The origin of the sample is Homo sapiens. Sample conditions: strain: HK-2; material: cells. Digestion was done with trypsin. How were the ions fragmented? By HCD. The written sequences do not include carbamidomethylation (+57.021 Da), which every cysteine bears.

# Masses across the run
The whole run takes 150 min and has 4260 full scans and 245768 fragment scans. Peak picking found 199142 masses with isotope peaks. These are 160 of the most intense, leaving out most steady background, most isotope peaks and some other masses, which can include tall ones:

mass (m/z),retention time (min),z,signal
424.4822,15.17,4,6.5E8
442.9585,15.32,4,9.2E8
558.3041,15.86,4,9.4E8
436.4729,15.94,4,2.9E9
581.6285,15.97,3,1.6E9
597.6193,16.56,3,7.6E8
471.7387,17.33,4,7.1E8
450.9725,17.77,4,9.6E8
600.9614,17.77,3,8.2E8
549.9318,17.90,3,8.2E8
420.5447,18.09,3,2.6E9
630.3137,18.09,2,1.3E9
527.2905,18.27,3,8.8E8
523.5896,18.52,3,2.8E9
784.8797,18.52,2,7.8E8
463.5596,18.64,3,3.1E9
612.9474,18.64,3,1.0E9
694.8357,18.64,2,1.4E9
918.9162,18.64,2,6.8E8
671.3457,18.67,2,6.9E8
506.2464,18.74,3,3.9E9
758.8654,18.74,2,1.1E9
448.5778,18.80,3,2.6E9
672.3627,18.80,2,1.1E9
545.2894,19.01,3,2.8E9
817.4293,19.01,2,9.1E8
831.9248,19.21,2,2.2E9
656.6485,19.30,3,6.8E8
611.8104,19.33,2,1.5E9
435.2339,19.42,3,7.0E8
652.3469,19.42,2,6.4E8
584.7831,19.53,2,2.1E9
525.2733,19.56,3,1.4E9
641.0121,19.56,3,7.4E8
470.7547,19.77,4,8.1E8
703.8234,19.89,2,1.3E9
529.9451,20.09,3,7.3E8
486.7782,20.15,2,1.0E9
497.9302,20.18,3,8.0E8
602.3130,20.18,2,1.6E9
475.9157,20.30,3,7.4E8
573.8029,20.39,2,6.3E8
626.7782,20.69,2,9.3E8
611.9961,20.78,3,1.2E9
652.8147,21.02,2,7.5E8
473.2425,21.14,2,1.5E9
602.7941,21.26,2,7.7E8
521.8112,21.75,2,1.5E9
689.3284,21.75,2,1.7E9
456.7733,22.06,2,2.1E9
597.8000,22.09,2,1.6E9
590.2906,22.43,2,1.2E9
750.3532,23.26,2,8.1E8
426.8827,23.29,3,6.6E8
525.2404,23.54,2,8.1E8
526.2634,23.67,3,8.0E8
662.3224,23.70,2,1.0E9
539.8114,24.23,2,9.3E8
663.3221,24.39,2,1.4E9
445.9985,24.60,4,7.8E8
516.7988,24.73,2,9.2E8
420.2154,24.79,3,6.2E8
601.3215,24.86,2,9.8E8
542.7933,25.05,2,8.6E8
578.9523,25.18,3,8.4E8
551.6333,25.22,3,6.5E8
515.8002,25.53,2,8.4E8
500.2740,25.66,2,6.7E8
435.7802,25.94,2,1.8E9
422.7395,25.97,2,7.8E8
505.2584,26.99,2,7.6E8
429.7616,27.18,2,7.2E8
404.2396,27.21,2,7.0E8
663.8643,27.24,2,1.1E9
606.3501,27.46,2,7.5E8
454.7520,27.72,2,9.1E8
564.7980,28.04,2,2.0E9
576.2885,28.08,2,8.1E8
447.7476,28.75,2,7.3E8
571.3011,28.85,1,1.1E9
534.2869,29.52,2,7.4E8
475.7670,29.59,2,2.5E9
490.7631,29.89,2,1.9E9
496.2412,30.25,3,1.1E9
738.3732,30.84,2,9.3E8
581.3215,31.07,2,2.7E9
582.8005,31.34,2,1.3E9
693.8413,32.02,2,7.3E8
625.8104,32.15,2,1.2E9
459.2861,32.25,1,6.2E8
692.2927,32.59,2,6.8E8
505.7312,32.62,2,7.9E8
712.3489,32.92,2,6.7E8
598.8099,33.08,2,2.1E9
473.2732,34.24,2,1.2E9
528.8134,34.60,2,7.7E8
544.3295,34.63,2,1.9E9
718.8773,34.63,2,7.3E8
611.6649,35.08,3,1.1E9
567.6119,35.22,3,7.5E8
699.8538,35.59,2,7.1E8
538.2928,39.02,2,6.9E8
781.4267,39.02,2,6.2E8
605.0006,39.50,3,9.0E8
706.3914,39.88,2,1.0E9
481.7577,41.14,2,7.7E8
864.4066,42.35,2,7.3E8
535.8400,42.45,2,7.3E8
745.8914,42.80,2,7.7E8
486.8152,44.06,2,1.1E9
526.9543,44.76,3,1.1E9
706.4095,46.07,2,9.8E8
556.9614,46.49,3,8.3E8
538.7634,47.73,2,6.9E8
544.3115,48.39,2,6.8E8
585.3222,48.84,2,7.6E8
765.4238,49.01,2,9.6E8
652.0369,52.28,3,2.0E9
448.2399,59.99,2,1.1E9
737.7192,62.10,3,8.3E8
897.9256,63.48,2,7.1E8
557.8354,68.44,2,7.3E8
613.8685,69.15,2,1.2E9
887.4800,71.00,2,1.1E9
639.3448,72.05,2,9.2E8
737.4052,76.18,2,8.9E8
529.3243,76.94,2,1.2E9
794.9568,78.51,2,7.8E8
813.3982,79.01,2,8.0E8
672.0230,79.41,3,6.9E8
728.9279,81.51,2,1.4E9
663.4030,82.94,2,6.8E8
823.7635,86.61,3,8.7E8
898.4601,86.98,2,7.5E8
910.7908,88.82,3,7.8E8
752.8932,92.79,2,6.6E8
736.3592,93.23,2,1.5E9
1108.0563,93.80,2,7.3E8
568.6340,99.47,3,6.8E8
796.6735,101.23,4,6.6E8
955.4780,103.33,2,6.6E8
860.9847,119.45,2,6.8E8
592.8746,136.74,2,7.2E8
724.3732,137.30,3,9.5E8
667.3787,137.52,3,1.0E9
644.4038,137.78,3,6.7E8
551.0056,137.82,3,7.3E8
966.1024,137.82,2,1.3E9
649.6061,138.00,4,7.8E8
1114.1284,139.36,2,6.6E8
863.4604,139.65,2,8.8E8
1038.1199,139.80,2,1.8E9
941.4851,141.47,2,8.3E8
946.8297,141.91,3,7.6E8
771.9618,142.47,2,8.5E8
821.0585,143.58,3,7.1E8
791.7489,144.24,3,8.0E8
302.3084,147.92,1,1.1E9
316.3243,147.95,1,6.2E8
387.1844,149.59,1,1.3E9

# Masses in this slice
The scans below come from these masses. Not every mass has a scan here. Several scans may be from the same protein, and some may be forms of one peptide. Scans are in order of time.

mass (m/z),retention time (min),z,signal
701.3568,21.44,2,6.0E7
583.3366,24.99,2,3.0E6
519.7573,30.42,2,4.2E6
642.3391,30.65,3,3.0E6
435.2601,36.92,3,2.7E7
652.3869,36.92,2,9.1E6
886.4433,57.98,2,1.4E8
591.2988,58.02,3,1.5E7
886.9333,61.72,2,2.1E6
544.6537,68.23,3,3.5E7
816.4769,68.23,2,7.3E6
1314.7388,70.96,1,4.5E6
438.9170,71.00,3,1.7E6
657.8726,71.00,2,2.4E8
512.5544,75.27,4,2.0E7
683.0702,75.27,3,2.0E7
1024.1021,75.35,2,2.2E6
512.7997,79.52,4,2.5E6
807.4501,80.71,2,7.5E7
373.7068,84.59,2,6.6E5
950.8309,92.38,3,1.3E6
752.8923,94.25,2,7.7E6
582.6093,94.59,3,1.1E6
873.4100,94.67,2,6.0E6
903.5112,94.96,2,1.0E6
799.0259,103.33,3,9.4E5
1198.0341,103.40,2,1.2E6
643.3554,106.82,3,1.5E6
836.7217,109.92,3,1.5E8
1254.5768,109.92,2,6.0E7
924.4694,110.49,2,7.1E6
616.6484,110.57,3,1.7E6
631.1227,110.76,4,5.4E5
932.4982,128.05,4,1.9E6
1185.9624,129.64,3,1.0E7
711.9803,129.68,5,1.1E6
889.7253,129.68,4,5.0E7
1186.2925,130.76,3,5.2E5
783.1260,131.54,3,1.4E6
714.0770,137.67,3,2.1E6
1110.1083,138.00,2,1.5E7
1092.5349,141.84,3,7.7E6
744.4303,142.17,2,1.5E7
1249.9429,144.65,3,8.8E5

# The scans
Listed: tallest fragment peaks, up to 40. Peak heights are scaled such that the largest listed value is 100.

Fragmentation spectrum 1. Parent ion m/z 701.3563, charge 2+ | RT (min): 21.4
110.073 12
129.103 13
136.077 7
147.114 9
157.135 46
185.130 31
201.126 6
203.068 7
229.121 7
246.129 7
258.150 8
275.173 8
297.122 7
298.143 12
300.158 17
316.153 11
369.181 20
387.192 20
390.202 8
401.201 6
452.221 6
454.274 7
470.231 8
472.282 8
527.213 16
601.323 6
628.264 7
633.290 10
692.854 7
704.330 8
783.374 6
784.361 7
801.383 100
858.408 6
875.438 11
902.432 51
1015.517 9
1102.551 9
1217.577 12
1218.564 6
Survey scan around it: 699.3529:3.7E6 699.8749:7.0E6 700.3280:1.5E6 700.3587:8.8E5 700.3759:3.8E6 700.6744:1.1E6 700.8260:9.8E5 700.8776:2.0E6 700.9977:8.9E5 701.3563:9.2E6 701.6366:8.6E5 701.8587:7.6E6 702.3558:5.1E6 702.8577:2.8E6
Explained peaks: 129.103 [y1-H2O]; 147.114 [y1]; 157.135 [a2]; 185.130 [b2]; 201.126 [internal SL]; 203.068 [internal DS]; 229.121 [internal LD]; 258.150 [y2-NH3]; 275.173 [y2]; 298.143 [internal LDS-H2O]; 300.158 [b3]; 316.153 [internal LDS]; 369.181 [b4-H2O]; 387.192 [b4]; 390.202 [y3]; 527.213 [internal PANED]; 601.323 [b6]; 633.290 [y5]; 704.330 [y6]; 783.374 [y7-H2O]; 784.361 [y7-NH3]; 801.383 [y7]; 902.432 [y8]; 1015.517 [y9]; 1102.551 [y10]; 1217.577 [y11]
Best match: ALDSLTPANEDQK
Match probability: 99%

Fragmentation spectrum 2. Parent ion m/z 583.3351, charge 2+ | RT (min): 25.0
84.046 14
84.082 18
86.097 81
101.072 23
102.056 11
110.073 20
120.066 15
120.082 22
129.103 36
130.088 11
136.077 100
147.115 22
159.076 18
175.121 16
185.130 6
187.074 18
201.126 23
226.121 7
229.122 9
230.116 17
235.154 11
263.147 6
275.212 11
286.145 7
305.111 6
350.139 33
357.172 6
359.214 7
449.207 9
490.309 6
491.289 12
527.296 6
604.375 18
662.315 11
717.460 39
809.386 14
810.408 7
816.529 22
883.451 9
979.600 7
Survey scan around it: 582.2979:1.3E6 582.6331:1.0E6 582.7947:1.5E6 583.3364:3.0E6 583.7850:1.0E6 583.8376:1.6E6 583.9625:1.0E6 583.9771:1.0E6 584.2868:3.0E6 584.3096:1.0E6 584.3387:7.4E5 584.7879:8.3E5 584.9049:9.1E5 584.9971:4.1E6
Explained peaks: 84.046 [immonium E-H2O]; 84.082 [immonium K-NH3]; 86.097 [immonium L/I]; 102.056 [immonium E]; 129.103 [y1-H2O]; 130.088 [y1-NH3]; 136.077 [immonium Y]; 147.115 [y1]; 159.076 [a2]; 187.074 [b2]; 201.126 [internal LS]; 275.212 [y2]; 350.139 [b3]; 449.207 [b4]; 491.289 [y4]; 604.375 [y5]; 717.460 [y6]; 816.529 [y7]; 979.600 [y8]
Best match: DAYVLLSEKK
Match probability: 99%

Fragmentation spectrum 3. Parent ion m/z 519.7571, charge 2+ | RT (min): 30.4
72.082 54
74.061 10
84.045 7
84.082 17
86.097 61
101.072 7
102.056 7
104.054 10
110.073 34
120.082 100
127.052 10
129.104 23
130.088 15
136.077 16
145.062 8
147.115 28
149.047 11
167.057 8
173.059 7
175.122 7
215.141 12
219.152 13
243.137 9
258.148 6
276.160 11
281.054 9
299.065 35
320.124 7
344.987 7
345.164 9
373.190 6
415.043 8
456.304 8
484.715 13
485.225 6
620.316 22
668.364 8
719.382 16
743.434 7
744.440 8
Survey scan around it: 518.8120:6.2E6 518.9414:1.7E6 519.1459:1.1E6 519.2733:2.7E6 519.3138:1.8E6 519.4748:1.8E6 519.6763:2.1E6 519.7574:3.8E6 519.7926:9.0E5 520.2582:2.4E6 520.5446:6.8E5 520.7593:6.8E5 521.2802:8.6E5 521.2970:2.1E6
Explained peaks: 72.082 [immonium V]; 84.045 [immonium E-H2O]; 84.082 [immonium K-NH3]; 102.056 [immonium E]; 104.054 [immonium M]; 120.082 [immonium F]; 129.104 [y1-H2O]; 130.088 [y1-NH3]; 145.062 [a2]; 147.115 [y1]; 173.059 [b2]; 258.148 [y2-H2O]; 276.160 [y2]; 320.124 [b3]; 345.164 [internal VNM]; 620.316 [y5]; 719.382 [y6]
Best match: GDFVNMVEK
Match probability: 98%

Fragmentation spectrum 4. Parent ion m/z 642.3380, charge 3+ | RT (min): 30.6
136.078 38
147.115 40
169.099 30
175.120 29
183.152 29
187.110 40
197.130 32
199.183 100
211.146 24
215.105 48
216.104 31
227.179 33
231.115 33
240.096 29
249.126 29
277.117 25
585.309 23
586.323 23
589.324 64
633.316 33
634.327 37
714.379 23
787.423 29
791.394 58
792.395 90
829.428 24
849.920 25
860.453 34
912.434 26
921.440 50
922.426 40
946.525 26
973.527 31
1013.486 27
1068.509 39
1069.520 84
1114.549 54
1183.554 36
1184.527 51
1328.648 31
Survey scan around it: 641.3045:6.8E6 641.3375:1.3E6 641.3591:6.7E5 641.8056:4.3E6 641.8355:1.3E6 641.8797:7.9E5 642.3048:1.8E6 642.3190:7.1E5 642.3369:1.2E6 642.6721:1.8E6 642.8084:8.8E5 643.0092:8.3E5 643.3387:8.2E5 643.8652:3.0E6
Explained peaks: 136.078 [immonium Y]; 147.115 [y1]; 199.183 [a2]; 227.179 [b2]; 849.920 [y14++]; 912.434 [y7]; 1013.486 [y8]; 1114.549 [y9]; 1328.648 [y11]
Best match: IIEQLDVTTSEYEKEK
Match probability: 85%
Next best: another sequence or form (confidence 15%)

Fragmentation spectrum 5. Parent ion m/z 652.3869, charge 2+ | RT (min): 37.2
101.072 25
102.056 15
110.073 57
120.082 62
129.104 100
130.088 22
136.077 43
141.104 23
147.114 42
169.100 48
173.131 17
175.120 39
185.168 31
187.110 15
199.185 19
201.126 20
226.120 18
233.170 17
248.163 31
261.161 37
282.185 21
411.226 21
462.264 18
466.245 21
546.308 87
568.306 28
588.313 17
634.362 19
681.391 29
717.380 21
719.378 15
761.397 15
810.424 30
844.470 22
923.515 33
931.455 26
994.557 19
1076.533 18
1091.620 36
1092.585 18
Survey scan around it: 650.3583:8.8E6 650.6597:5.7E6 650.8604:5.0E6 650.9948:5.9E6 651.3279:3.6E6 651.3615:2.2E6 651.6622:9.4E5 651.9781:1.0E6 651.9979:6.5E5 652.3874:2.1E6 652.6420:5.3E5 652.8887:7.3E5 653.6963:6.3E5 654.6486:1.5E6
Explained peaks: 102.056 [immonium E]; 110.073 [immonium H]; 175.120 [y1]; 185.168 [a2]; 282.185 [internal PAL]; 462.264 [y8++]; 546.308 [y10++]; 568.306 [y5]; 681.391 [y6]; 810.424 [y7]; 923.515 [y8]; 994.557 [y9]; 1091.620 [y10]
Best match: IVPALEIANAHR
Match probability: 99%

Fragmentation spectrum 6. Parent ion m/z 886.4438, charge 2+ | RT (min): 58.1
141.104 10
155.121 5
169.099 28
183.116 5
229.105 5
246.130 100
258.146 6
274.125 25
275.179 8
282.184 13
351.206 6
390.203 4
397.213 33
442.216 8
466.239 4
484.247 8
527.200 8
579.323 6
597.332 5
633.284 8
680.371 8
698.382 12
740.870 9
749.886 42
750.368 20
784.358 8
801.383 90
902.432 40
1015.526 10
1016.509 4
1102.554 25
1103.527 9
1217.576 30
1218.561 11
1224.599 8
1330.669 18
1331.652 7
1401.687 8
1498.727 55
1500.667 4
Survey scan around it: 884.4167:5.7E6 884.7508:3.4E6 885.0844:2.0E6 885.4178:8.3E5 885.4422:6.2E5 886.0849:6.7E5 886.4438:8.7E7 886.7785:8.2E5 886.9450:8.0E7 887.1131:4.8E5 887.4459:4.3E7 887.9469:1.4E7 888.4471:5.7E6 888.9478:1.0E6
Against scan 1, the neutral mass is about 370.17 Da heavier. The peaks in common include scan 1's y2, y3, y5, y7, y8, y9, y10 and y11.
Explained peaks: 141.104 [internal PA-CO]; 169.099 [internal PA]; 246.130 [a2]; 258.146 [y2-NH3]; 274.125 [b2]; 275.179 [y2]; 282.184 [internal IPA]; 390.203 [y3]; 397.213 [internal PALD]; 442.216 [b4]; 484.247 [internal PALDS]; 597.332 [internal PALDSL]; 633.284 [y5]; 740.870 [y14-H2O++]; 749.886 [y14++]; 784.358 [y7-NH3]; 801.383 [y7]; 902.432 [y8]; 1015.526 [y9]; 1102.554 [y10]; 1217.576 [y11]; 1330.669 [y12]; 1401.687 [y13]; 1498.727 [y14]
Best match: CIPALDSLTPANEDQK
Match probability: 99%

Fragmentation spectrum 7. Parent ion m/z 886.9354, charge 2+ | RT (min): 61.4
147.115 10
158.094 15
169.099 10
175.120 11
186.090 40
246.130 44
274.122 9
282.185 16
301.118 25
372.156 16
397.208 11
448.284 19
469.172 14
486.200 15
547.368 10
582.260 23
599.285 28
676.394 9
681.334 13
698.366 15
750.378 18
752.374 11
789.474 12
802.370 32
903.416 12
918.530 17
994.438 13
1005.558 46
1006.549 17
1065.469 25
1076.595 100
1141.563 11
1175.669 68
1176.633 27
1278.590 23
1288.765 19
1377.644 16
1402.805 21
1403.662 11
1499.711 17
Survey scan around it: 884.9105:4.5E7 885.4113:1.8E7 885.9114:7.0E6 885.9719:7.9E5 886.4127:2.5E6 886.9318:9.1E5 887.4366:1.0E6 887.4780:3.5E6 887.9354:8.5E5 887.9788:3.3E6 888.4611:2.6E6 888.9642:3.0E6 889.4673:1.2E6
Explained peaks: 147.115 [y1]; 246.130 [a2]; 274.122 [b2]; 750.378 [y14++]; 802.370 [y7]; 903.416 [y8]; 1499.711 [y14]
Best match: CIPALDSLTPAN(deam)EDQK
Match probability: 25%
Next best: CIPALDSLTPANEDQ(deam)K (confidence 5%); another sequence or form (confidence 70%)
The site of the modification is ambiguous.

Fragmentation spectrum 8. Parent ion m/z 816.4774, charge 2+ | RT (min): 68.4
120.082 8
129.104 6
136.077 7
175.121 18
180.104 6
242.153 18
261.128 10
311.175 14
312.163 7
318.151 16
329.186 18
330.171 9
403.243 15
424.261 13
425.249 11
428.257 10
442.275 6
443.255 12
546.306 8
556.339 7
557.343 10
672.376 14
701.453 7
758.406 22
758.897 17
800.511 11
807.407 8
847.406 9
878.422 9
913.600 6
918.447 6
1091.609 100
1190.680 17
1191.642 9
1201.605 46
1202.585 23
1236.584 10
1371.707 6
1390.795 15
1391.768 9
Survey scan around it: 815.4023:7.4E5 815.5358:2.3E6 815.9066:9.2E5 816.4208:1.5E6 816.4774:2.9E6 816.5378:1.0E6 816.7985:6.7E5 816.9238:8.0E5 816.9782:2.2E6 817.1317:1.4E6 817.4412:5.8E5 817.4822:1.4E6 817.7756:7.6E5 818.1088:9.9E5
Compared with scan 5, this peptide measures about 328.18 Da heavier. Recurring here: scan 5's y1, y10 and y10++.
Explained peaks: 175.121 [y1]; 242.153 [b2]; 311.175 [b3-H2O]; 312.163 [b3-NH3]; 329.186 [b3]; 424.261 [b4-H2O]; 425.249 [b4-NH3]; 428.257 [internal QSIV]; 442.275 [b4]; 546.306 [y10++]; 1091.609 [y10]; 1190.680 [y11]; 1390.795 [y13]
Best match: IQSIVPALEIANAHR
Match probability: 90%

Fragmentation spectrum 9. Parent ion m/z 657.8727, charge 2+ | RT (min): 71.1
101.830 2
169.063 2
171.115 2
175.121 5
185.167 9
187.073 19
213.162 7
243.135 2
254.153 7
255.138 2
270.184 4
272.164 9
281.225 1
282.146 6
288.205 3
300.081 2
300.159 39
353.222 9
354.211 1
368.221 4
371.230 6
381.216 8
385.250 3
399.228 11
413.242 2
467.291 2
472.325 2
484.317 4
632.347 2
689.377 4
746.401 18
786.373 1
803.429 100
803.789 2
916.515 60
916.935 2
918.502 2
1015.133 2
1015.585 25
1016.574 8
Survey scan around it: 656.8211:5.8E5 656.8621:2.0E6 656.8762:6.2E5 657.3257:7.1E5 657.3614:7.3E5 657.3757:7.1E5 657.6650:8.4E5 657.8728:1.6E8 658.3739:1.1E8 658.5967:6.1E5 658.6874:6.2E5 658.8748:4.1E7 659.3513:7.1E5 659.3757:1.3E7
Explained peaks: 169.063 [b2-H2O]; 171.115 [internal GI]; 175.121 [y1]; 185.167 [internal IV-CO]; 187.073 [b2]; 213.162 [internal IV]; 270.184 [internal GIV]; 272.164 [a3]; 282.146 [b3-H2O]; 288.205 [y2]; 300.159 [b3]; 371.230 [a4]; 381.216 [b4-H2O]; 399.228 [b4]; 472.325 [y4]; 689.377 [y6]; 746.401 [y7]; 803.429 [y8]; 916.515 [y9]; 1015.585 [y10]
Best match: EGIVLGGGCALLR
Match probability: 99%

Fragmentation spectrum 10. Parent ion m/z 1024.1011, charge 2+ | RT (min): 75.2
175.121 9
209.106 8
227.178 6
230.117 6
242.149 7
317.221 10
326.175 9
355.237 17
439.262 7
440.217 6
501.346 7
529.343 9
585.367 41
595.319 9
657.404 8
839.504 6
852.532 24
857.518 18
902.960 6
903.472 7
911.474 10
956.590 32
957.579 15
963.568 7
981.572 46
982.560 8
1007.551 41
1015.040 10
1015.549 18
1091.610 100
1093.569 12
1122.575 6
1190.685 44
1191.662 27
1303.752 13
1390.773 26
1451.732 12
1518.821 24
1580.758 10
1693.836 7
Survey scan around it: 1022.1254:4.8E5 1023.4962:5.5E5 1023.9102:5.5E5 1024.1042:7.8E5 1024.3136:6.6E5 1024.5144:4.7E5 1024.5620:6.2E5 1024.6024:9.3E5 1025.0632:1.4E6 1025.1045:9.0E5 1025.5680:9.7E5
Relative to scan 8, this peptide measures about 415.25 Da heavier. The peaks in common include that scan's y1, y10, y11 and y13. Moved by the same mass: that scan's b2 to 657.404 (b6 here), b4 to 857.518 (b8 here).
Explained peaks: 175.121 [y1]; 209.106 [internal AH]; 501.346 [a5]; 529.343 [b5]; 657.404 [b6]; 839.504 [b8-H2O]; 857.518 [b8]; 956.590 [b9]; 1091.610 [y10]; 1190.685 [y11]; 1303.752 [y12]; 1390.773 [y13]; 1518.821 [y14]
Best match: KISSIQSIVPALEIANAHR
Match probability: 90%

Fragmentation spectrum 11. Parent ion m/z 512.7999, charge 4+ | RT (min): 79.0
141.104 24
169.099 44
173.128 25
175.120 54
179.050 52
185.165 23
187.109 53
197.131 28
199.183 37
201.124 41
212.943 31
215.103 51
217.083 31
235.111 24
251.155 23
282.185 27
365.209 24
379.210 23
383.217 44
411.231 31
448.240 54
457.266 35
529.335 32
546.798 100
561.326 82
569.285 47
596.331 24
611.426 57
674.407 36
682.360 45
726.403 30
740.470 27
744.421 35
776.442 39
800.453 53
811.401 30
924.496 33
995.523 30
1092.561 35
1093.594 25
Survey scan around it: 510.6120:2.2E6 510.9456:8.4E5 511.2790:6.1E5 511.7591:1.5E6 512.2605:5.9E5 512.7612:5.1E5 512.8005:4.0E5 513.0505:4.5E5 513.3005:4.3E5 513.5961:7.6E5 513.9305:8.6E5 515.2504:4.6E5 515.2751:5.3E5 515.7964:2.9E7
Explained peaks: 175.120 [y1]; 383.217 [y3]; 529.335 [b5]; 546.798 [y10++]; 569.285 [y5]; 596.331 [y11++]; 682.360 [y6]; 726.403 [b7-H2O]; 744.421 [b7]; 811.401 [y7]; 924.496 [y8]; 995.523 [y9]; 1092.561 [y10]
Best match: KISSIQSIVPALEIAN(deam)AHR
Match probability: 98%

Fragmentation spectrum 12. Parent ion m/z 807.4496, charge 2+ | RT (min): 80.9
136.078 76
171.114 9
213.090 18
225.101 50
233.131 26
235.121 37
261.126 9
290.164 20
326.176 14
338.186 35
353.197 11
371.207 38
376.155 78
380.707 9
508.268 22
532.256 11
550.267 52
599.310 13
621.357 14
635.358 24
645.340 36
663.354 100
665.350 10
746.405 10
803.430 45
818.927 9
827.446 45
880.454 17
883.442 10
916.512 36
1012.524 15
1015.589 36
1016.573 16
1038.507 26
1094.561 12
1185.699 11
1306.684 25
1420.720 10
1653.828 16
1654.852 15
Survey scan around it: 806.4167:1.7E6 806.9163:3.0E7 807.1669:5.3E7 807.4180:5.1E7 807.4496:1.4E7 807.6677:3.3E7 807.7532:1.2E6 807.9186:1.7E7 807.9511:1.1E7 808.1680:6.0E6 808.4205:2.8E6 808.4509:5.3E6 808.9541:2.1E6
Compared with scan 9, this peptide measures about 299.15 Da heavier. The peaks in common include scan 9's y7, y8, y9 and y10. Shifted by that mass: scan 9's b3 to 599.310 (b6 here).
Explained peaks: 171.114 [b2]; 599.310 [b6]; 746.405 [y7]; 803.430 [y8]; 916.512 [y9]; 1015.589 [y10]; 1185.699 [y12]
Best match: AVEEGIVLGGGCALLR
Match probability: 90%

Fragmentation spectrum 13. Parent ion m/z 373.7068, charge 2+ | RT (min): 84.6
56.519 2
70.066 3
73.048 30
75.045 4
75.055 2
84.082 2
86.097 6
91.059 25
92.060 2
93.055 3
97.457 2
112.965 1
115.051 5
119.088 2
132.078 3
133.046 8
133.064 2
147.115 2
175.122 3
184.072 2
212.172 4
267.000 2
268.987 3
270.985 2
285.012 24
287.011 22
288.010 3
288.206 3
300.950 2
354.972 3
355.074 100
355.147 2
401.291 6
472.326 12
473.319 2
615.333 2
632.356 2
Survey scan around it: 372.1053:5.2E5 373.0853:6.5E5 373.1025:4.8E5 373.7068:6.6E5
Against scan 9, the neutral mass is about 568.33 Da lighter. Recurring here: scan 9's y1, y2 and y4.
Explained peaks: 86.097 [immonium L/I]; 115.051 [b2]; 175.122 [y1]; 288.206 [y2]; 401.291 [y3]; 472.326 [y4]; 615.333 [y5-NH3]; 632.356 [y5]
Best match: GGCALLR
Match probability: 90%

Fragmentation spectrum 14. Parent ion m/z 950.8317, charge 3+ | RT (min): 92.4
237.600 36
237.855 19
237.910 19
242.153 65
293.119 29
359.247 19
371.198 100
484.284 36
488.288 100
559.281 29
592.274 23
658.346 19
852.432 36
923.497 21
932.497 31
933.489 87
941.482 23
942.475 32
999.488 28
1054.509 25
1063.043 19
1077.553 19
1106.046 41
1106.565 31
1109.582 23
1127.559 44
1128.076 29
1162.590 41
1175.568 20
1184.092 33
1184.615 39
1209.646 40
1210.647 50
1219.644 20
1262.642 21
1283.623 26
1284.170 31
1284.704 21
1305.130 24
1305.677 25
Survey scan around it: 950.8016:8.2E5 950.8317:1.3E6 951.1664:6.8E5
Explained peaks: -
Best match: no confident match

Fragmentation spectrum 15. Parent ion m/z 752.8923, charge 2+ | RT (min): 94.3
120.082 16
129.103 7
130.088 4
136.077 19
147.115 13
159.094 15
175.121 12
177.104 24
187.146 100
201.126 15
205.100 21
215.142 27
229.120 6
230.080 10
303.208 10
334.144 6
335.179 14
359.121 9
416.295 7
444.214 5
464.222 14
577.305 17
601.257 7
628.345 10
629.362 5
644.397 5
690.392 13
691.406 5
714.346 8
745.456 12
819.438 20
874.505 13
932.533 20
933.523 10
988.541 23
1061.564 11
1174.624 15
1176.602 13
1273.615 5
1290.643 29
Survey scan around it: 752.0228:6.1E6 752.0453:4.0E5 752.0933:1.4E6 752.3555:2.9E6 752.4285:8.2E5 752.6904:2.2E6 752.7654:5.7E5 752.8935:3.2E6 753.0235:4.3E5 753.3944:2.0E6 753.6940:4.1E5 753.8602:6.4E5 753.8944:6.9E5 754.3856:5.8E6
Explained peaks: 129.103 [y1-H2O]; 130.088 [y1-NH3]; 147.115 [y1]; 187.146 [a2]; 215.142 [b2]; 230.080 [internal ND]; 335.179 [y3]; 359.121 [internal NDE]; 444.214 [b4]; 464.222 [y4]; 577.305 [y5]; 690.392 [y6]; 819.438 [y7]; 932.533 [y8]; 1061.564 [y9]; 1176.602 [y10]; 1273.615 [y11-NH3]; 1290.643 [y11]
Best match: TLNDELEIIEGMK
Match probability: 99%

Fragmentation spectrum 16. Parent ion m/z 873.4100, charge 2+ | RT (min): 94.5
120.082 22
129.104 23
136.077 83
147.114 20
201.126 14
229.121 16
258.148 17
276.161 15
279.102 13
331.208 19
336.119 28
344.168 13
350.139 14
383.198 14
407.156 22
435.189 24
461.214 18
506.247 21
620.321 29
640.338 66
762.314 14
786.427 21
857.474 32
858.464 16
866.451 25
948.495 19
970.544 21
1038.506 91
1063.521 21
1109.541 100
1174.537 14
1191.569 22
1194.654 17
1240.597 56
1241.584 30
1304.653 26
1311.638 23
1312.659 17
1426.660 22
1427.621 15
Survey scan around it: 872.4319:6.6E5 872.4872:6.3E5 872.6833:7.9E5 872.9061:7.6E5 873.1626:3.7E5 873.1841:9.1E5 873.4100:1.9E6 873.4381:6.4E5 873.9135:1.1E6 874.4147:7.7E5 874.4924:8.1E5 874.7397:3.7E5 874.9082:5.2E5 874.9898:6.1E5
Against scan 3, the neutral mass is about 707.31 Da heavier. The peaks in common include that scan's y1, y2 and y5. Moved by the same mass: that scan's y6 to 1426.660 (y13 here).
Explained peaks: 120.082 [immonium F]; 129.104 [a2]; 136.077 [immonium Y]; 147.114 [y1]; 258.148 [y2-H2O]; 276.161 [y2]; 350.139 [internal YDA]; 435.189 [b4]; 620.321 [y5]; 866.451 [y7]; 1038.506 [y9]; 1109.541 [y10]; 1240.597 [y11]; 1311.638 [y12]; 1426.660 [y13]
Best match: VGYDAMAGDFVNMVEK
Match probability: 90%

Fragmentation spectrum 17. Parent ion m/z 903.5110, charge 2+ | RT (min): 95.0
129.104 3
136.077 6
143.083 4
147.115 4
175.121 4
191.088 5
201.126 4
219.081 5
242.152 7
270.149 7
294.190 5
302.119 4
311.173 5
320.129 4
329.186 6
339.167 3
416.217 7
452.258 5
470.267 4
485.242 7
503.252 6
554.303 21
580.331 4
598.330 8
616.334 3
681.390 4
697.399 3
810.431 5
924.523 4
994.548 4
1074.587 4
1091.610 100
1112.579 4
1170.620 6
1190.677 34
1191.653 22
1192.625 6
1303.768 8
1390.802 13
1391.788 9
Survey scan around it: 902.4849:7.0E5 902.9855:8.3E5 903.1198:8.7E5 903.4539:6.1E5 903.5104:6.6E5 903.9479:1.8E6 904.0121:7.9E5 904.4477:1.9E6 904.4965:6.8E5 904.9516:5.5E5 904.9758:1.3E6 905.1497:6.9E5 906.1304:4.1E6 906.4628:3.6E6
Relative to scan 8, the neutral mass is about 174.07 Da heavier. The peaks in common include scan 8's y1, y10, y11 and y13. Moved by the same mass: scan 8's b2 to 416.217 (b4 here), b3 to 503.252 (b5 here), b4 to 616.334 (b6 here).
Explained peaks: 175.121 [y1]; 201.126 [internal SI]; 242.152 [internal IQ]; 270.149 [b3-H2O]; 311.173 [internal SIQ-H2O]; 329.186 [internal SIQ]; 416.217 [b4]; 485.242 [b5-H2O]; 503.252 [b5]; 598.330 [b6-H2O]; 616.334 [b6]; 681.390 [y6]; 697.399 [b7-H2O]; 810.431 [y7]; 994.548 [y9]; 1074.587 [y10-NH3]; 1091.610 [y10]; 1190.677 [y11]; 1303.768 [y12]; 1390.802 [y13]
Best match: SSIQSIVPALEIANAHR
Match probability: 99%

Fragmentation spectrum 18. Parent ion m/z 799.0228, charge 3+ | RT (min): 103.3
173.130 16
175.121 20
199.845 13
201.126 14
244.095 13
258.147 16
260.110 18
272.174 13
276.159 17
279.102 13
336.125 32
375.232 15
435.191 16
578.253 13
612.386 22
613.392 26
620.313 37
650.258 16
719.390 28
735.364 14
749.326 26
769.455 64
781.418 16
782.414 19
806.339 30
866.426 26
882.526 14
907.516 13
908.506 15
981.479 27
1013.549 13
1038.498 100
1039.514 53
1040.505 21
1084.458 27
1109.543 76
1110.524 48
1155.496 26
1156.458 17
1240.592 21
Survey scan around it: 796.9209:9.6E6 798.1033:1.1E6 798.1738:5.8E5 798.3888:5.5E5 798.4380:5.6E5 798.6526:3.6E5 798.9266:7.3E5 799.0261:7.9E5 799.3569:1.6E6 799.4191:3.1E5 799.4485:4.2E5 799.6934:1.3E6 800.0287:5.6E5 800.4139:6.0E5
Compared with scan 16, the neutral mass is about 649.24 Da heavier. The peaks in common include that scan's y2, y5, y9, y10 and y11.
Explained peaks: 244.095 [internal AGD]; 258.147 [y2-H2O]; 260.110 [b2]; 276.159 [y2]; 336.125 [internal GYD]; 375.232 [y3]; 435.191 [internal VGYD]; 620.313 [y5]; 650.258 [b6]; 719.390 [y6]; 749.326 [b7]; 806.339 [b8]; 981.479 [y8]; 1038.498 [y9]; 1084.458 [b10]; 1109.543 [y10]; 1155.496 [b11]; 1240.592 [y11]
Best match: MQSSSEVGYDAMAGDFVNMVEK
Match probability: 90%

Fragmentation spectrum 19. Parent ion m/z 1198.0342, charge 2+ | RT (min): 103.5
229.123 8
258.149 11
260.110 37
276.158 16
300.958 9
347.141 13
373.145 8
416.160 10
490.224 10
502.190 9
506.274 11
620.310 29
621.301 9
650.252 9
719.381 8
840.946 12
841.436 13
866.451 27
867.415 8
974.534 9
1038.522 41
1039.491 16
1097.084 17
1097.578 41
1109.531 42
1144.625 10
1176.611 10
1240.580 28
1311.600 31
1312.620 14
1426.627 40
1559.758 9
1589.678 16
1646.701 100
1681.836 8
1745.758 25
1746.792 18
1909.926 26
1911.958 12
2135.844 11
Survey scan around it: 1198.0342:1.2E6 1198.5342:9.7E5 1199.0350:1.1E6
The same neutral mass as scan 18, at another charge and at about the same time. The peaks in common include scan 18's b2, b6, y2, y5, y6, y10 and y11.
Explained peaks: 258.149 [y2-H2O]; 260.110 [b2]; 276.158 [y2]; 347.141 [b3]; 416.160 [b4-H2O]; 506.274 [y4]; 620.310 [y5]; 650.252 [b6]; 719.381 [y6]; 866.451 [y7]; 1109.531 [y10]; 1240.580 [y11]; 1311.600 [y12]; 1426.627 [y13]; 1589.678 [y14]; 1646.701 [y15]; 1745.758 [y16]
Best match: MQSSSEVGYDAMAGDFVNMVEK
Match probability: 99%

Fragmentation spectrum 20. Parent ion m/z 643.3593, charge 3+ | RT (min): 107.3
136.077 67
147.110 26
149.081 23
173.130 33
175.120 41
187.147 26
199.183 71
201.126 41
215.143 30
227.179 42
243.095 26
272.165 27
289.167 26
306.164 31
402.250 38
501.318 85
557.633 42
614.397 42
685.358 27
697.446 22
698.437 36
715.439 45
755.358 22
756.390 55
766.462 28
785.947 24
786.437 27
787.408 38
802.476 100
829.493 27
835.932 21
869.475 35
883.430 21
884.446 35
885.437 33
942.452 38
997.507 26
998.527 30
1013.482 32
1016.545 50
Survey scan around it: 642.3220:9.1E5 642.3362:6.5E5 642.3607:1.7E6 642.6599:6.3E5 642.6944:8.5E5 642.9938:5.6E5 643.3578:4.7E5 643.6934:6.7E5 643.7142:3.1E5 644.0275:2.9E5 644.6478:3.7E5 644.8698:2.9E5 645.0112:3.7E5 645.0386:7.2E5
Explained peaks: 173.130 [internal LS-CO]; 175.120 [y1]; 187.147 [internal TL-CO]; 199.183 [a2]; 201.126 [internal LS]; 215.143 [internal TL]; 227.179 [b2]; 272.165 [internal ALS]; 289.167 [y2]; 402.250 [y3]; 501.318 [y4]; 614.397 [y5]; 685.358 [y13-NH3++]; 697.446 [y6-H2O]; 698.437 [y6-NH3]; 715.439 [y6]; 756.390 [b7]; 802.476 [y7]; 942.452 [b9]; 1013.482 [b10]
Best match: IIAEDVDGEALSTLVLNR
Match probability: 99%

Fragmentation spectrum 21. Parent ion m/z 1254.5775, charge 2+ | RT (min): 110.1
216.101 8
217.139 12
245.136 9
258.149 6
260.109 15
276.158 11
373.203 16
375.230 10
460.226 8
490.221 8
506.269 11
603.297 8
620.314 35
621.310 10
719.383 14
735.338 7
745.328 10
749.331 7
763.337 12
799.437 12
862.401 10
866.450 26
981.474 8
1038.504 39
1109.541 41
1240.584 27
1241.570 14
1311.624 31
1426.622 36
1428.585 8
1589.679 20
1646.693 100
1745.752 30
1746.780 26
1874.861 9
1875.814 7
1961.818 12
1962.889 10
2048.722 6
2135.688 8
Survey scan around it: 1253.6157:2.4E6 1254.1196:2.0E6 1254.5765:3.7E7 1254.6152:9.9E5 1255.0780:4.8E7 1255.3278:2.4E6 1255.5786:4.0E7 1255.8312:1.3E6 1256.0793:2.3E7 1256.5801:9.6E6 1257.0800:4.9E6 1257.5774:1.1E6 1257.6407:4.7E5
Compared with scan 19, this peptide measures about 113.09 Da heavier. Shared peaks include that scan's y2, y4, y5, y6, y7, y10, y11 and y12. Shifted by that mass: that scan's b3 to 460.226 (b4 here), b6 to 763.337 (b7 here).
Explained peaks: 216.101 [internal QS]; 217.139 [a2]; 245.136 [b2]; 258.149 [y2-H2O]; 260.109 [internal MQ]; 276.158 [y2]; 375.230 [y3]; 460.226 [b4]; 506.269 [y4]; 603.297 [y5-NH3]; 620.314 [y5]; 719.383 [y6]; 735.338 [a7]; 745.328 [b7-H2O]; 763.337 [b7]; 862.401 [b8]; 866.450 [y7]; 981.474 [y8]; 1038.504 [y9]; 1109.541 [y10]; 1240.584 [y11]; 1311.624 [y12]; 1874.861 [y17]
Best match: IMQSSSEVGYDAMAGDFVNMVEK
Match probability: 99%

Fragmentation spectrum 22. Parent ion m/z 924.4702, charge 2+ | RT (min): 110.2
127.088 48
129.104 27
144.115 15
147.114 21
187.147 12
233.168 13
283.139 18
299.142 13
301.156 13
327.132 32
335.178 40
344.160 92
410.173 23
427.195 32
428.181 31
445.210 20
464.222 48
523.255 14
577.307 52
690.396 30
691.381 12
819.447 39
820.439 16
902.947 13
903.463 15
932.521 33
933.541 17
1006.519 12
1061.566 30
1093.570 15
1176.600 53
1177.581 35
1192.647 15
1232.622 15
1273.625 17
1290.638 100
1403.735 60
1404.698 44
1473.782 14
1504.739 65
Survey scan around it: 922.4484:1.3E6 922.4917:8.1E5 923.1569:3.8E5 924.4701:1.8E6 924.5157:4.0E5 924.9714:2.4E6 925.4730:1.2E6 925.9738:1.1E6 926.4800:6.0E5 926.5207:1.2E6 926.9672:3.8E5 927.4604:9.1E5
Against scan 15, this peptide measures about 343.16 Da heavier. Shared peaks include that scan's y3, y4, y5, y6, y8, y9, y10 and y11.
Explained peaks: 129.104 [y1-H2O]; 147.114 [y1]; 327.132 [b3-NH3]; 335.178 [y3]; 344.160 [b3]; 427.195 [b4-H2O]; 428.181 [b4-NH3]; 445.210 [b4]; 464.222 [y4]; 577.307 [y5]; 690.396 [y6]; 932.521 [y8]; 1061.566 [y9]; 1176.600 [y10]; 1290.638 [y11]; 1403.735 [y12]
Best match: DGK(carb)TLNDELEIIEGMK
Match probability: 90%

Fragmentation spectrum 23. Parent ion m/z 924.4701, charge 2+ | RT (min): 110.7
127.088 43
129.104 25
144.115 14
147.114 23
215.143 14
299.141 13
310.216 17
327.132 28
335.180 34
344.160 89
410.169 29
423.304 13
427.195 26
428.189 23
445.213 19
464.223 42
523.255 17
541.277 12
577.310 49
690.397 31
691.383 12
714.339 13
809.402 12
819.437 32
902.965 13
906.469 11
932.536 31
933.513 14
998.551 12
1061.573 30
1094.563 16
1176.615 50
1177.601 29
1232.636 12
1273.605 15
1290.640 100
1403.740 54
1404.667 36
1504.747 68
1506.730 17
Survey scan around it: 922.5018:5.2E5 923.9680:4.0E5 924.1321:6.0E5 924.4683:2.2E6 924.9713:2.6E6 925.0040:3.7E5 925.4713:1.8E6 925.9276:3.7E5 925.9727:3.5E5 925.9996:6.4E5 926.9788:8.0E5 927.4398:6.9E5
The same precursor as scan 22 and at about the same time. Shared peaks include scan 22's y3, y4, y5, y6, y8, y9, y11 and y12.
Explained peaks: 129.104 [y1-H2O]; 147.114 [y1]; 215.143 [internal TL]; 327.132 [b3-NH3]; 335.180 [y3]; 344.160 [b3]; 427.195 [b4-H2O]; 428.189 [b4-NH3]; 445.213 [b4]; 464.223 [y4]; 541.277 [b5-NH3]; 577.310 [y5]; 690.397 [y6]; 819.437 [y7]; 932.536 [y8]; 1061.573 [y9]; 1273.605 [y11-NH3]; 1290.640 [y11]; 1403.740 [y12]
Best match: DGK(carb)TLNDELEIIEGMK
Match probability: 90%

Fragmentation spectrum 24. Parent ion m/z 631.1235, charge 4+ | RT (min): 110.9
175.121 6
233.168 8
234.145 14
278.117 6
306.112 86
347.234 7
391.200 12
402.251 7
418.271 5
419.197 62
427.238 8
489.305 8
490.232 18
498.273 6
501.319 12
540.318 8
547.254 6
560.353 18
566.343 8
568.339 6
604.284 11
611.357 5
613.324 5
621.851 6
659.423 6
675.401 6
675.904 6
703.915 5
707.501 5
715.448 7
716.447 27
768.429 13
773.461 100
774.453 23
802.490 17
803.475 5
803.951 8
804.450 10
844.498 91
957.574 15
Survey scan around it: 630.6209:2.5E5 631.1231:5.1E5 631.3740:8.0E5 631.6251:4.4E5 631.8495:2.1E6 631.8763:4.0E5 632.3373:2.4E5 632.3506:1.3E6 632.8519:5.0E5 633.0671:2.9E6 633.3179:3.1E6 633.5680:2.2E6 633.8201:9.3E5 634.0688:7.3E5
Against scan 20, the neutral mass is about 593.41 Da heavier. Shared peaks include that scan's y1, y3, y4, y6 and y7.
Explained peaks: 175.121 [y1]; 402.251 [y3]; 501.319 [y4]; 675.401 [b12++]; 675.904 [b12++ isotope]; 703.915 [b13++]; 707.501 [b6]; 715.448 [y6]; 768.429 [b14++]; 802.490 [y7]; 803.951 [b15++]; 804.450 [b15++ isotope]
Best match: RKPLVIIAEDVDGEALSTLVLNR
Match probability: 90%

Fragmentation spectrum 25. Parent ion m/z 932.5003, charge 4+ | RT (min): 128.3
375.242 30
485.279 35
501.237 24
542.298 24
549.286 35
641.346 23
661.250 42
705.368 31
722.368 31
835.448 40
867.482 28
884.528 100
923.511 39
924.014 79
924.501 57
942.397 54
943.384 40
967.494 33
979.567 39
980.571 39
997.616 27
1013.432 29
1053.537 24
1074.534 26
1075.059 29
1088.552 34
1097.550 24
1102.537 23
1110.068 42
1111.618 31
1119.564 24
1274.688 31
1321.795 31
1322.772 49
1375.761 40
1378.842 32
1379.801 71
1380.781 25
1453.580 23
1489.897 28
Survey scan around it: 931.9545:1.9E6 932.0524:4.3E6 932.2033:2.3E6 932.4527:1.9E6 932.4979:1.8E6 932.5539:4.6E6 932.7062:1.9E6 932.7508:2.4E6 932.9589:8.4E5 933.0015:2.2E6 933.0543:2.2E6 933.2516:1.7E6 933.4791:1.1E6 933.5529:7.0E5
Explained peaks: -
Best match: no peptide assigned

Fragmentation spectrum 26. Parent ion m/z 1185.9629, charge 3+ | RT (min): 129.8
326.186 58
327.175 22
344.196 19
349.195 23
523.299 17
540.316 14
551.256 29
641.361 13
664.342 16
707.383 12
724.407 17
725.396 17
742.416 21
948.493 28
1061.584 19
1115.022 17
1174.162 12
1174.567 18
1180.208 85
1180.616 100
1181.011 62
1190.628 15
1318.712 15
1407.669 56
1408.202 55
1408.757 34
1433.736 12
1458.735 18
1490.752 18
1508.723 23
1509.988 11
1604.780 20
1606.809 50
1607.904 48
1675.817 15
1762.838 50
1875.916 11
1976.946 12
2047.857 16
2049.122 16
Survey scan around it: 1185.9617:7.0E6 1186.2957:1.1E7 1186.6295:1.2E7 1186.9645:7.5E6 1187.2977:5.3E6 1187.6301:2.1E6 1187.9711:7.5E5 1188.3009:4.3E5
Explained peaks: 326.186 [b3-H2O]; 344.196 [b3]; 349.195 [y3]; 540.316 [b5]; 551.256 [y5]; 641.361 [b6]; 664.342 [y6]; 724.407 [b7-H2O]; 725.396 [b7-NH3]; 742.416 [b7]; 948.493 [y9]; 1061.584 [y10]; 1190.628 [y11]; 1318.712 [y12]; 1433.736 [y13]; 1490.752 [y14]; 1604.780 [y15]; 1606.809 [y31++]; 1675.817 [y16]; 1762.838 [y17]; 1875.916 [y18]
Best match: QSKPVTTPEEIAQVATISANGDKEIGNIISDAMK
Match probability: 99%

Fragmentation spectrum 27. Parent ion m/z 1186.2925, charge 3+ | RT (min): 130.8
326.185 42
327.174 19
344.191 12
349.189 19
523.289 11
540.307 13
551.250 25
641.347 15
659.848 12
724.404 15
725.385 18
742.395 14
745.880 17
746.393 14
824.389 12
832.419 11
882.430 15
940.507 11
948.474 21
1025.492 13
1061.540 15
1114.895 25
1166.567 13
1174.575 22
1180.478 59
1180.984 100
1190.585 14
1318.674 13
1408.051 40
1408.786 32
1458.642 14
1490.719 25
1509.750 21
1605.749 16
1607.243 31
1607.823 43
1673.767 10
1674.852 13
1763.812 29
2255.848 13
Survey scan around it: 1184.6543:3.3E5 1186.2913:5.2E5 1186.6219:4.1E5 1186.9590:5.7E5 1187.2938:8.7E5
Compared with scan 26, the neutral mass is about 0.99 Da heavier. Recurring here: scan 26's b3, b5, y3, y5 and y9. Moved by the same mass: scan 26's y15 to 1605.749, y17 to 1763.812.
Explained peaks: 326.185 [b3-H2O]; 344.191 [b3]; 349.189 [y3]; 523.289 [b5-NH3]; 540.307 [b5]; 551.250 [y5]; 641.347 [b12++]; 659.848 [y12++]; 724.404 [b7-H2O]; 725.385 [b7-NH3]; 742.395 [b7]; 745.880 [y14++]; 746.393 [b14-NH3++]; 832.419 [b16-NH3++]; 882.430 [y17++]; 948.474 [y9]; 1061.540 [y10]; 1190.585 [y11]; 1318.674 [y12]; 1490.719 [y14]; 1605.749 [y15]; 1763.812 [y17]
Best match: QSKPVTTPEEIAQVATISAN(deam)GDKEIGNIISDAMK
Match probability: 90%

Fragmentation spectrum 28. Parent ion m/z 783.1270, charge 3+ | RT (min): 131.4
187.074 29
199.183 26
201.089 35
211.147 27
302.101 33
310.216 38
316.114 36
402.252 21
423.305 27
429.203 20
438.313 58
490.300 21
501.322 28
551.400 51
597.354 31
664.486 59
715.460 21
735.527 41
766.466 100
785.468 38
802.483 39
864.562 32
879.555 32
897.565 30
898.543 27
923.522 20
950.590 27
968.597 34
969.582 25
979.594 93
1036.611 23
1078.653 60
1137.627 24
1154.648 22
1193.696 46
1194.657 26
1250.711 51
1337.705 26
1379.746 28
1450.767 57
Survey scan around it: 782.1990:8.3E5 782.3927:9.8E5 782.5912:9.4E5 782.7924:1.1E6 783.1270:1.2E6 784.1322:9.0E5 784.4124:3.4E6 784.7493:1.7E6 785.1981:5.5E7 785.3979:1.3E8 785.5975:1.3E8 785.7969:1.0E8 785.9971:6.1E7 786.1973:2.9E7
Explained peaks: 187.074 [internal GE]; 201.089 [internal AE]; 211.147 [b4-NH3++]; 302.101 [internal DGE]; 310.216 [internal PLV]; 402.252 [y3]; 423.305 [internal PLVI]; 429.203 [internal IAED]; 438.313 [b4]; 490.300 [b9++]; 501.322 [y4]; 551.400 [b5]; 597.354 [b11++]; 664.486 [b6]; 715.460 [y6]; 735.527 [b7]; 766.466 [y7-H2O]; 864.562 [b8]; 879.555 [y8-H2O]; 897.565 [y8]; 950.590 [y9-H2O]; 968.597 [y9]; 979.594 [b9]; 1078.653 [b10]; 1137.627 [y11-NH3]; 1154.648 [y11]; 1193.696 [b11]; 1250.711 [b12]; 1379.746 [b13]; 1450.767 [b14]
Best match: KPLVIIAEDVDGEALS(-h2o)TLVLNR
Match probability: 25%
Next best: another sequence or form (confidence 75%)

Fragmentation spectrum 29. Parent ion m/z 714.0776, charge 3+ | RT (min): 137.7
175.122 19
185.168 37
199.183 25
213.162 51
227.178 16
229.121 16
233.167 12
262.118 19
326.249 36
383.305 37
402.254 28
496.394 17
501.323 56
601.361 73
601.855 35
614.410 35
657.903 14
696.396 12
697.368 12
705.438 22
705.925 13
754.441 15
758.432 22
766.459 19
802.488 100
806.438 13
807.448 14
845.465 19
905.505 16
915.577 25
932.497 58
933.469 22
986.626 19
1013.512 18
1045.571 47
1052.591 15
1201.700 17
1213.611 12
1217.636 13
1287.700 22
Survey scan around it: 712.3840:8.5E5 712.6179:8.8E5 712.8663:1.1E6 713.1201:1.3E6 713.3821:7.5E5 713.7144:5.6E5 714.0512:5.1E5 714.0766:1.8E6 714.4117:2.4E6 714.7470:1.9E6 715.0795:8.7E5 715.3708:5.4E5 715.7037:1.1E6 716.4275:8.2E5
Compared with scan 20, the neutral mass is about 212.15 Da heavier. The peaks in common include scan 20's y1, y3, y4, y5 and y7.
Explained peaks: 175.122 [y1]; 185.168 [a2]; 213.162 [b2]; 326.249 [b3]; 402.254 [y3]; 501.323 [y4]; 614.410 [y5]; 754.441 [b7]; 802.488 [y7]; 915.577 [y8]; 986.626 [y9]; 1287.700 [y12]
Best match: LVIIAEDVDGEALSTLVLNR
Match probability: 99%

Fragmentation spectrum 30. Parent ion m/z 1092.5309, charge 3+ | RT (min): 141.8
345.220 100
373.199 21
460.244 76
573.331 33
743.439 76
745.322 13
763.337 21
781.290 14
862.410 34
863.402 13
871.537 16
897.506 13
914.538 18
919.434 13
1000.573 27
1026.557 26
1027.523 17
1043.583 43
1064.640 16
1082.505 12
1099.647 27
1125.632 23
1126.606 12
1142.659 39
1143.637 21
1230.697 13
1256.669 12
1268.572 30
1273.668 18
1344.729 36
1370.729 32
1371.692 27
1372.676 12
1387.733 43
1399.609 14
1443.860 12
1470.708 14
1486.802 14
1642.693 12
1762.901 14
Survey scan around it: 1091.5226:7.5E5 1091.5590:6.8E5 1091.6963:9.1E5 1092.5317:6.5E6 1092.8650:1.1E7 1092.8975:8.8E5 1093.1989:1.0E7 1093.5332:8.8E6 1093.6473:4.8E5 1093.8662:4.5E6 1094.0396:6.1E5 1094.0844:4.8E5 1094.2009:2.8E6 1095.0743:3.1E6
Compared with scan 21, this peptide measures about 767.43 Da heavier. Recurring here: that scan's b7 and b8. Moved by the same mass: scan 21's y2 to 1043.583 (y9 here), y3 to 1142.659 (y10 here), y5 to 1387.733 (y12 here), y6 to 1486.802 (y13 here).
Explained peaks: 345.220 [y3]; 373.199 [b3]; 460.244 [y4]; 573.331 [y5]; 743.439 [y7]; 745.322 [b7-H2O]; 763.337 [b7]; 862.410 [b8]; 897.506 [y8-NH3]; 914.538 [y8]; 919.434 [b9]; 1026.557 [y9-NH3]; 1043.583 [y9]; 1082.505 [b10]; 1125.632 [y10-NH3]; 1142.659 [y10]; 1256.669 [y11-NH3]; 1268.572 [b12]; 1370.729 [y12-NH3]; 1387.733 [y12]; 1399.609 [b13]; 1486.802 [y13]; 1642.693 [b16]
Best match: IMQSSSEVGYDAMAGDFVNMVEK(carb)GIIDPTK
Match probability: 90%

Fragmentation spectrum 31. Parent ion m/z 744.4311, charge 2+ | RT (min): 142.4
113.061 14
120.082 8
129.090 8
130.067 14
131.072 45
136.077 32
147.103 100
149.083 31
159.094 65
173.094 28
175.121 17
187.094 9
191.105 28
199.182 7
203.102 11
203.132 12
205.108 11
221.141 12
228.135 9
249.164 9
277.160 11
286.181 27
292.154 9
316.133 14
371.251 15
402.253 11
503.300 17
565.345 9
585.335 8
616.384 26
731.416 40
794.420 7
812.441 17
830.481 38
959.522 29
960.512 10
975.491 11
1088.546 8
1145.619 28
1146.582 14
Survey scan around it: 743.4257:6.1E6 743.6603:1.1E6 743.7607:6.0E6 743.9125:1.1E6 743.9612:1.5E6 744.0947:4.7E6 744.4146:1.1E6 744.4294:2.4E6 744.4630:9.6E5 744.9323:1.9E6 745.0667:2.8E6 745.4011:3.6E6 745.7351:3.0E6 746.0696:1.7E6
Explained peaks: 173.094 [b2]; 191.105 [y2]; 286.181 [b3]; 292.154 [y3]; 585.335 [b6]
Best match: TALLDAAGVASLLTTA
Match probability: 80%
Next best: another sequence or form (confidence 20%)

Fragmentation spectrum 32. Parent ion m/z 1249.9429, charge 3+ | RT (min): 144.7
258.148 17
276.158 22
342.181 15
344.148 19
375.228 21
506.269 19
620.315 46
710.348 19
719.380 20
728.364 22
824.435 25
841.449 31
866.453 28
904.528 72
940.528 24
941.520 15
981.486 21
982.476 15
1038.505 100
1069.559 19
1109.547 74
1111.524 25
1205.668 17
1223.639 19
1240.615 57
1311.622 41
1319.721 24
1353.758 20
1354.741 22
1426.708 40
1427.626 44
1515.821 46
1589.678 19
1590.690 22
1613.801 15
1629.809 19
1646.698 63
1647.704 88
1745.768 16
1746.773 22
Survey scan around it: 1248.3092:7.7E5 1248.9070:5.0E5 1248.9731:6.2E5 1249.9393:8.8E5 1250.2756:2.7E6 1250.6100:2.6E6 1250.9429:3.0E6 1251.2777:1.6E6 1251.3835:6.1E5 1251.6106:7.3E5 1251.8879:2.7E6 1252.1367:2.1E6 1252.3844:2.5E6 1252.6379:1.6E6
Compared with scan 21, this peptide measures about 1239.67 Da heavier. Recurring here: that scan's y4, y5, y6, y7, y8, y9, y10 and y12.
Explained peaks: 258.148 [y2-H2O]; 276.158 [y2]; 342.181 [b4]; 375.228 [y3]; 506.269 [y4]; 620.315 [y5]; 710.348 [b8-H2O]; 719.380 [y6]; 728.364 [b8]; 824.435 [b9-NH3]; 841.449 [b9]; 866.453 [y7]; 940.528 [b10]; 981.486 [y8]; 1038.505 [y9]; 1069.559 [b11]; 1109.547 [y10]; 1223.639 [b12-NH3]; 1311.622 [y12]; 1353.758 [b13]
Best match: NAGVEGSLIVEK(carb)IMQSSSEVGYDAMAGDFVNMVEK
Match probability: 90%

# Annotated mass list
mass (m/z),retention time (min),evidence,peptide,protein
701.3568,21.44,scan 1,ALDSLTPANEDQK,HSPD1
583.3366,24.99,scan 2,DAYVLLSEKK,HSPD1
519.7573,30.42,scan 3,GDFVNMVEK,HSPD1
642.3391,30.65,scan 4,IIEQLDVTTSEYEKEK,HSPD1
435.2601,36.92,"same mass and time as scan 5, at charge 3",IVPALEIANAHR,HSPD1
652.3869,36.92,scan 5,IVPALEIANAHR,HSPD1
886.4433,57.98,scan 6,CIPALDSLTPANEDQK,HSPD1
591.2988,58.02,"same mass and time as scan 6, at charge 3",CIPALDSLTPANEDQK,HSPD1
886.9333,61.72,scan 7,CIPALDSLTPAN(deam)EDQK (only a guess),"HSPD1, if the peptide is right"
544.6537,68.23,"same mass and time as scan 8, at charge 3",IQSIVPALEIANAHR,HSPD1
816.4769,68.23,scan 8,IQSIVPALEIANAHR,HSPD1
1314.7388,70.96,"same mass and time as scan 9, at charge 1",EGIVLGGGCALLR,HSPD1
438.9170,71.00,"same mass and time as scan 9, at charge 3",EGIVLGGGCALLR,HSPD1
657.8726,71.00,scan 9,EGIVLGGGCALLR,HSPD1
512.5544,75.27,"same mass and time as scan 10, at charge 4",KISSIQSIVPALEIANAHR,HSPD1
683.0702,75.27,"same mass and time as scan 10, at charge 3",KISSIQSIVPALEIANAHR,HSPD1
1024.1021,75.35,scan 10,KISSIQSIVPALEIANAHR,HSPD1
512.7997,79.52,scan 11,KISSIQSIVPALEIAN(deam)AHR,HSPD1
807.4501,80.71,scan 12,AVEEGIVLGGGCALLR,HSPD1
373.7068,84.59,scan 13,GGCALLR,HSPD1
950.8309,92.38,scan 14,no label,-
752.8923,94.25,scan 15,TLNDELEIIEGMK,HSPD1
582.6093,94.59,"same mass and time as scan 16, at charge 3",VGYDAMAGDFVNMVEK,HSPD1
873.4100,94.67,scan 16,VGYDAMAGDFVNMVEK,HSPD1
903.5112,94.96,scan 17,SSIQSIVPALEIANAHR,HSPD1
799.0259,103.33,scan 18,MQSSSEVGYDAMAGDFVNMVEK,HSPD1
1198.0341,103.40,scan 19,MQSSSEVGYDAMAGDFVNMVEK,HSPD1
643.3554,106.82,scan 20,IIAEDVDGEALSTLVLNR,HSPD1
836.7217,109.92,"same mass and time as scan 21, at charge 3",IMQSSSEVGYDAMAGDFVNMVEK,HSPD1
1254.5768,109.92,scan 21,IMQSSSEVGYDAMAGDFVNMVEK,HSPD1
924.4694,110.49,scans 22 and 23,DGK(carb)TLNDELEIIEGMK,HSPD1
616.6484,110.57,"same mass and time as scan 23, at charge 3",DGK(carb)TLNDELEIIEGMK,HSPD1
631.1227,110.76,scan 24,RKPLVIIAEDVDGEALSTLVLNR,HSPD1
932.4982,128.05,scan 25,no label,-
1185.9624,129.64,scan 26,QSKPVTTPEEIAQVATISANGDKEIGNIISDAMK,HSPD1
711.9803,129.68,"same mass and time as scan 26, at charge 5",QSKPVTTPEEIAQVATISANGDKEIGNIISDAMK,HSPD1
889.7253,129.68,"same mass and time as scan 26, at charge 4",QSKPVTTPEEIAQVATISANGDKEIGNIISDAMK,HSPD1
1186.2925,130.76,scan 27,QSKPVTTPEEIAQVATISAN(deam)GDKEIGNIISDAMK,HSPD1
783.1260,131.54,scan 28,KPLVIIAEDVDGEALS(-h2o)TLVLNR (only a guess),"HSPD1, if the peptide is right"
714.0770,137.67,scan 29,LVIIAEDVDGEALSTLVLNR,HSPD1
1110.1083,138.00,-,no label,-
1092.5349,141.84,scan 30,IMQSSSEVGYDAMAGDFVNMVEK(carb)GIIDPTK,HSPD1
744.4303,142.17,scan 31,TALLDAAGVASLLTTA (uncertain),"HSPD1, if the peptide is right"
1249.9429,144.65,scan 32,NAGVEGSLIVEK(carb)IMQSSSEVGYDAMAGDFVNMVEK,HSPD1

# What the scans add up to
- Scans 1, 2, 3, 4, 5, 6, 8, 9, 10, 11, 12, 13, 15, 16, 17, 18, 19, 20, 21, 22, 23, 24, 26, 27, 29, 30 and 32: 23 peptides of 60 kDa heat shock protein, mitochondrial (HSPD1, P10809). These scans cover residues 158-191, 203-218, 241-290, 374-389, 431-462 and 482-523 of its 573 residues. Scans 7, 28 and 31 may belong here too.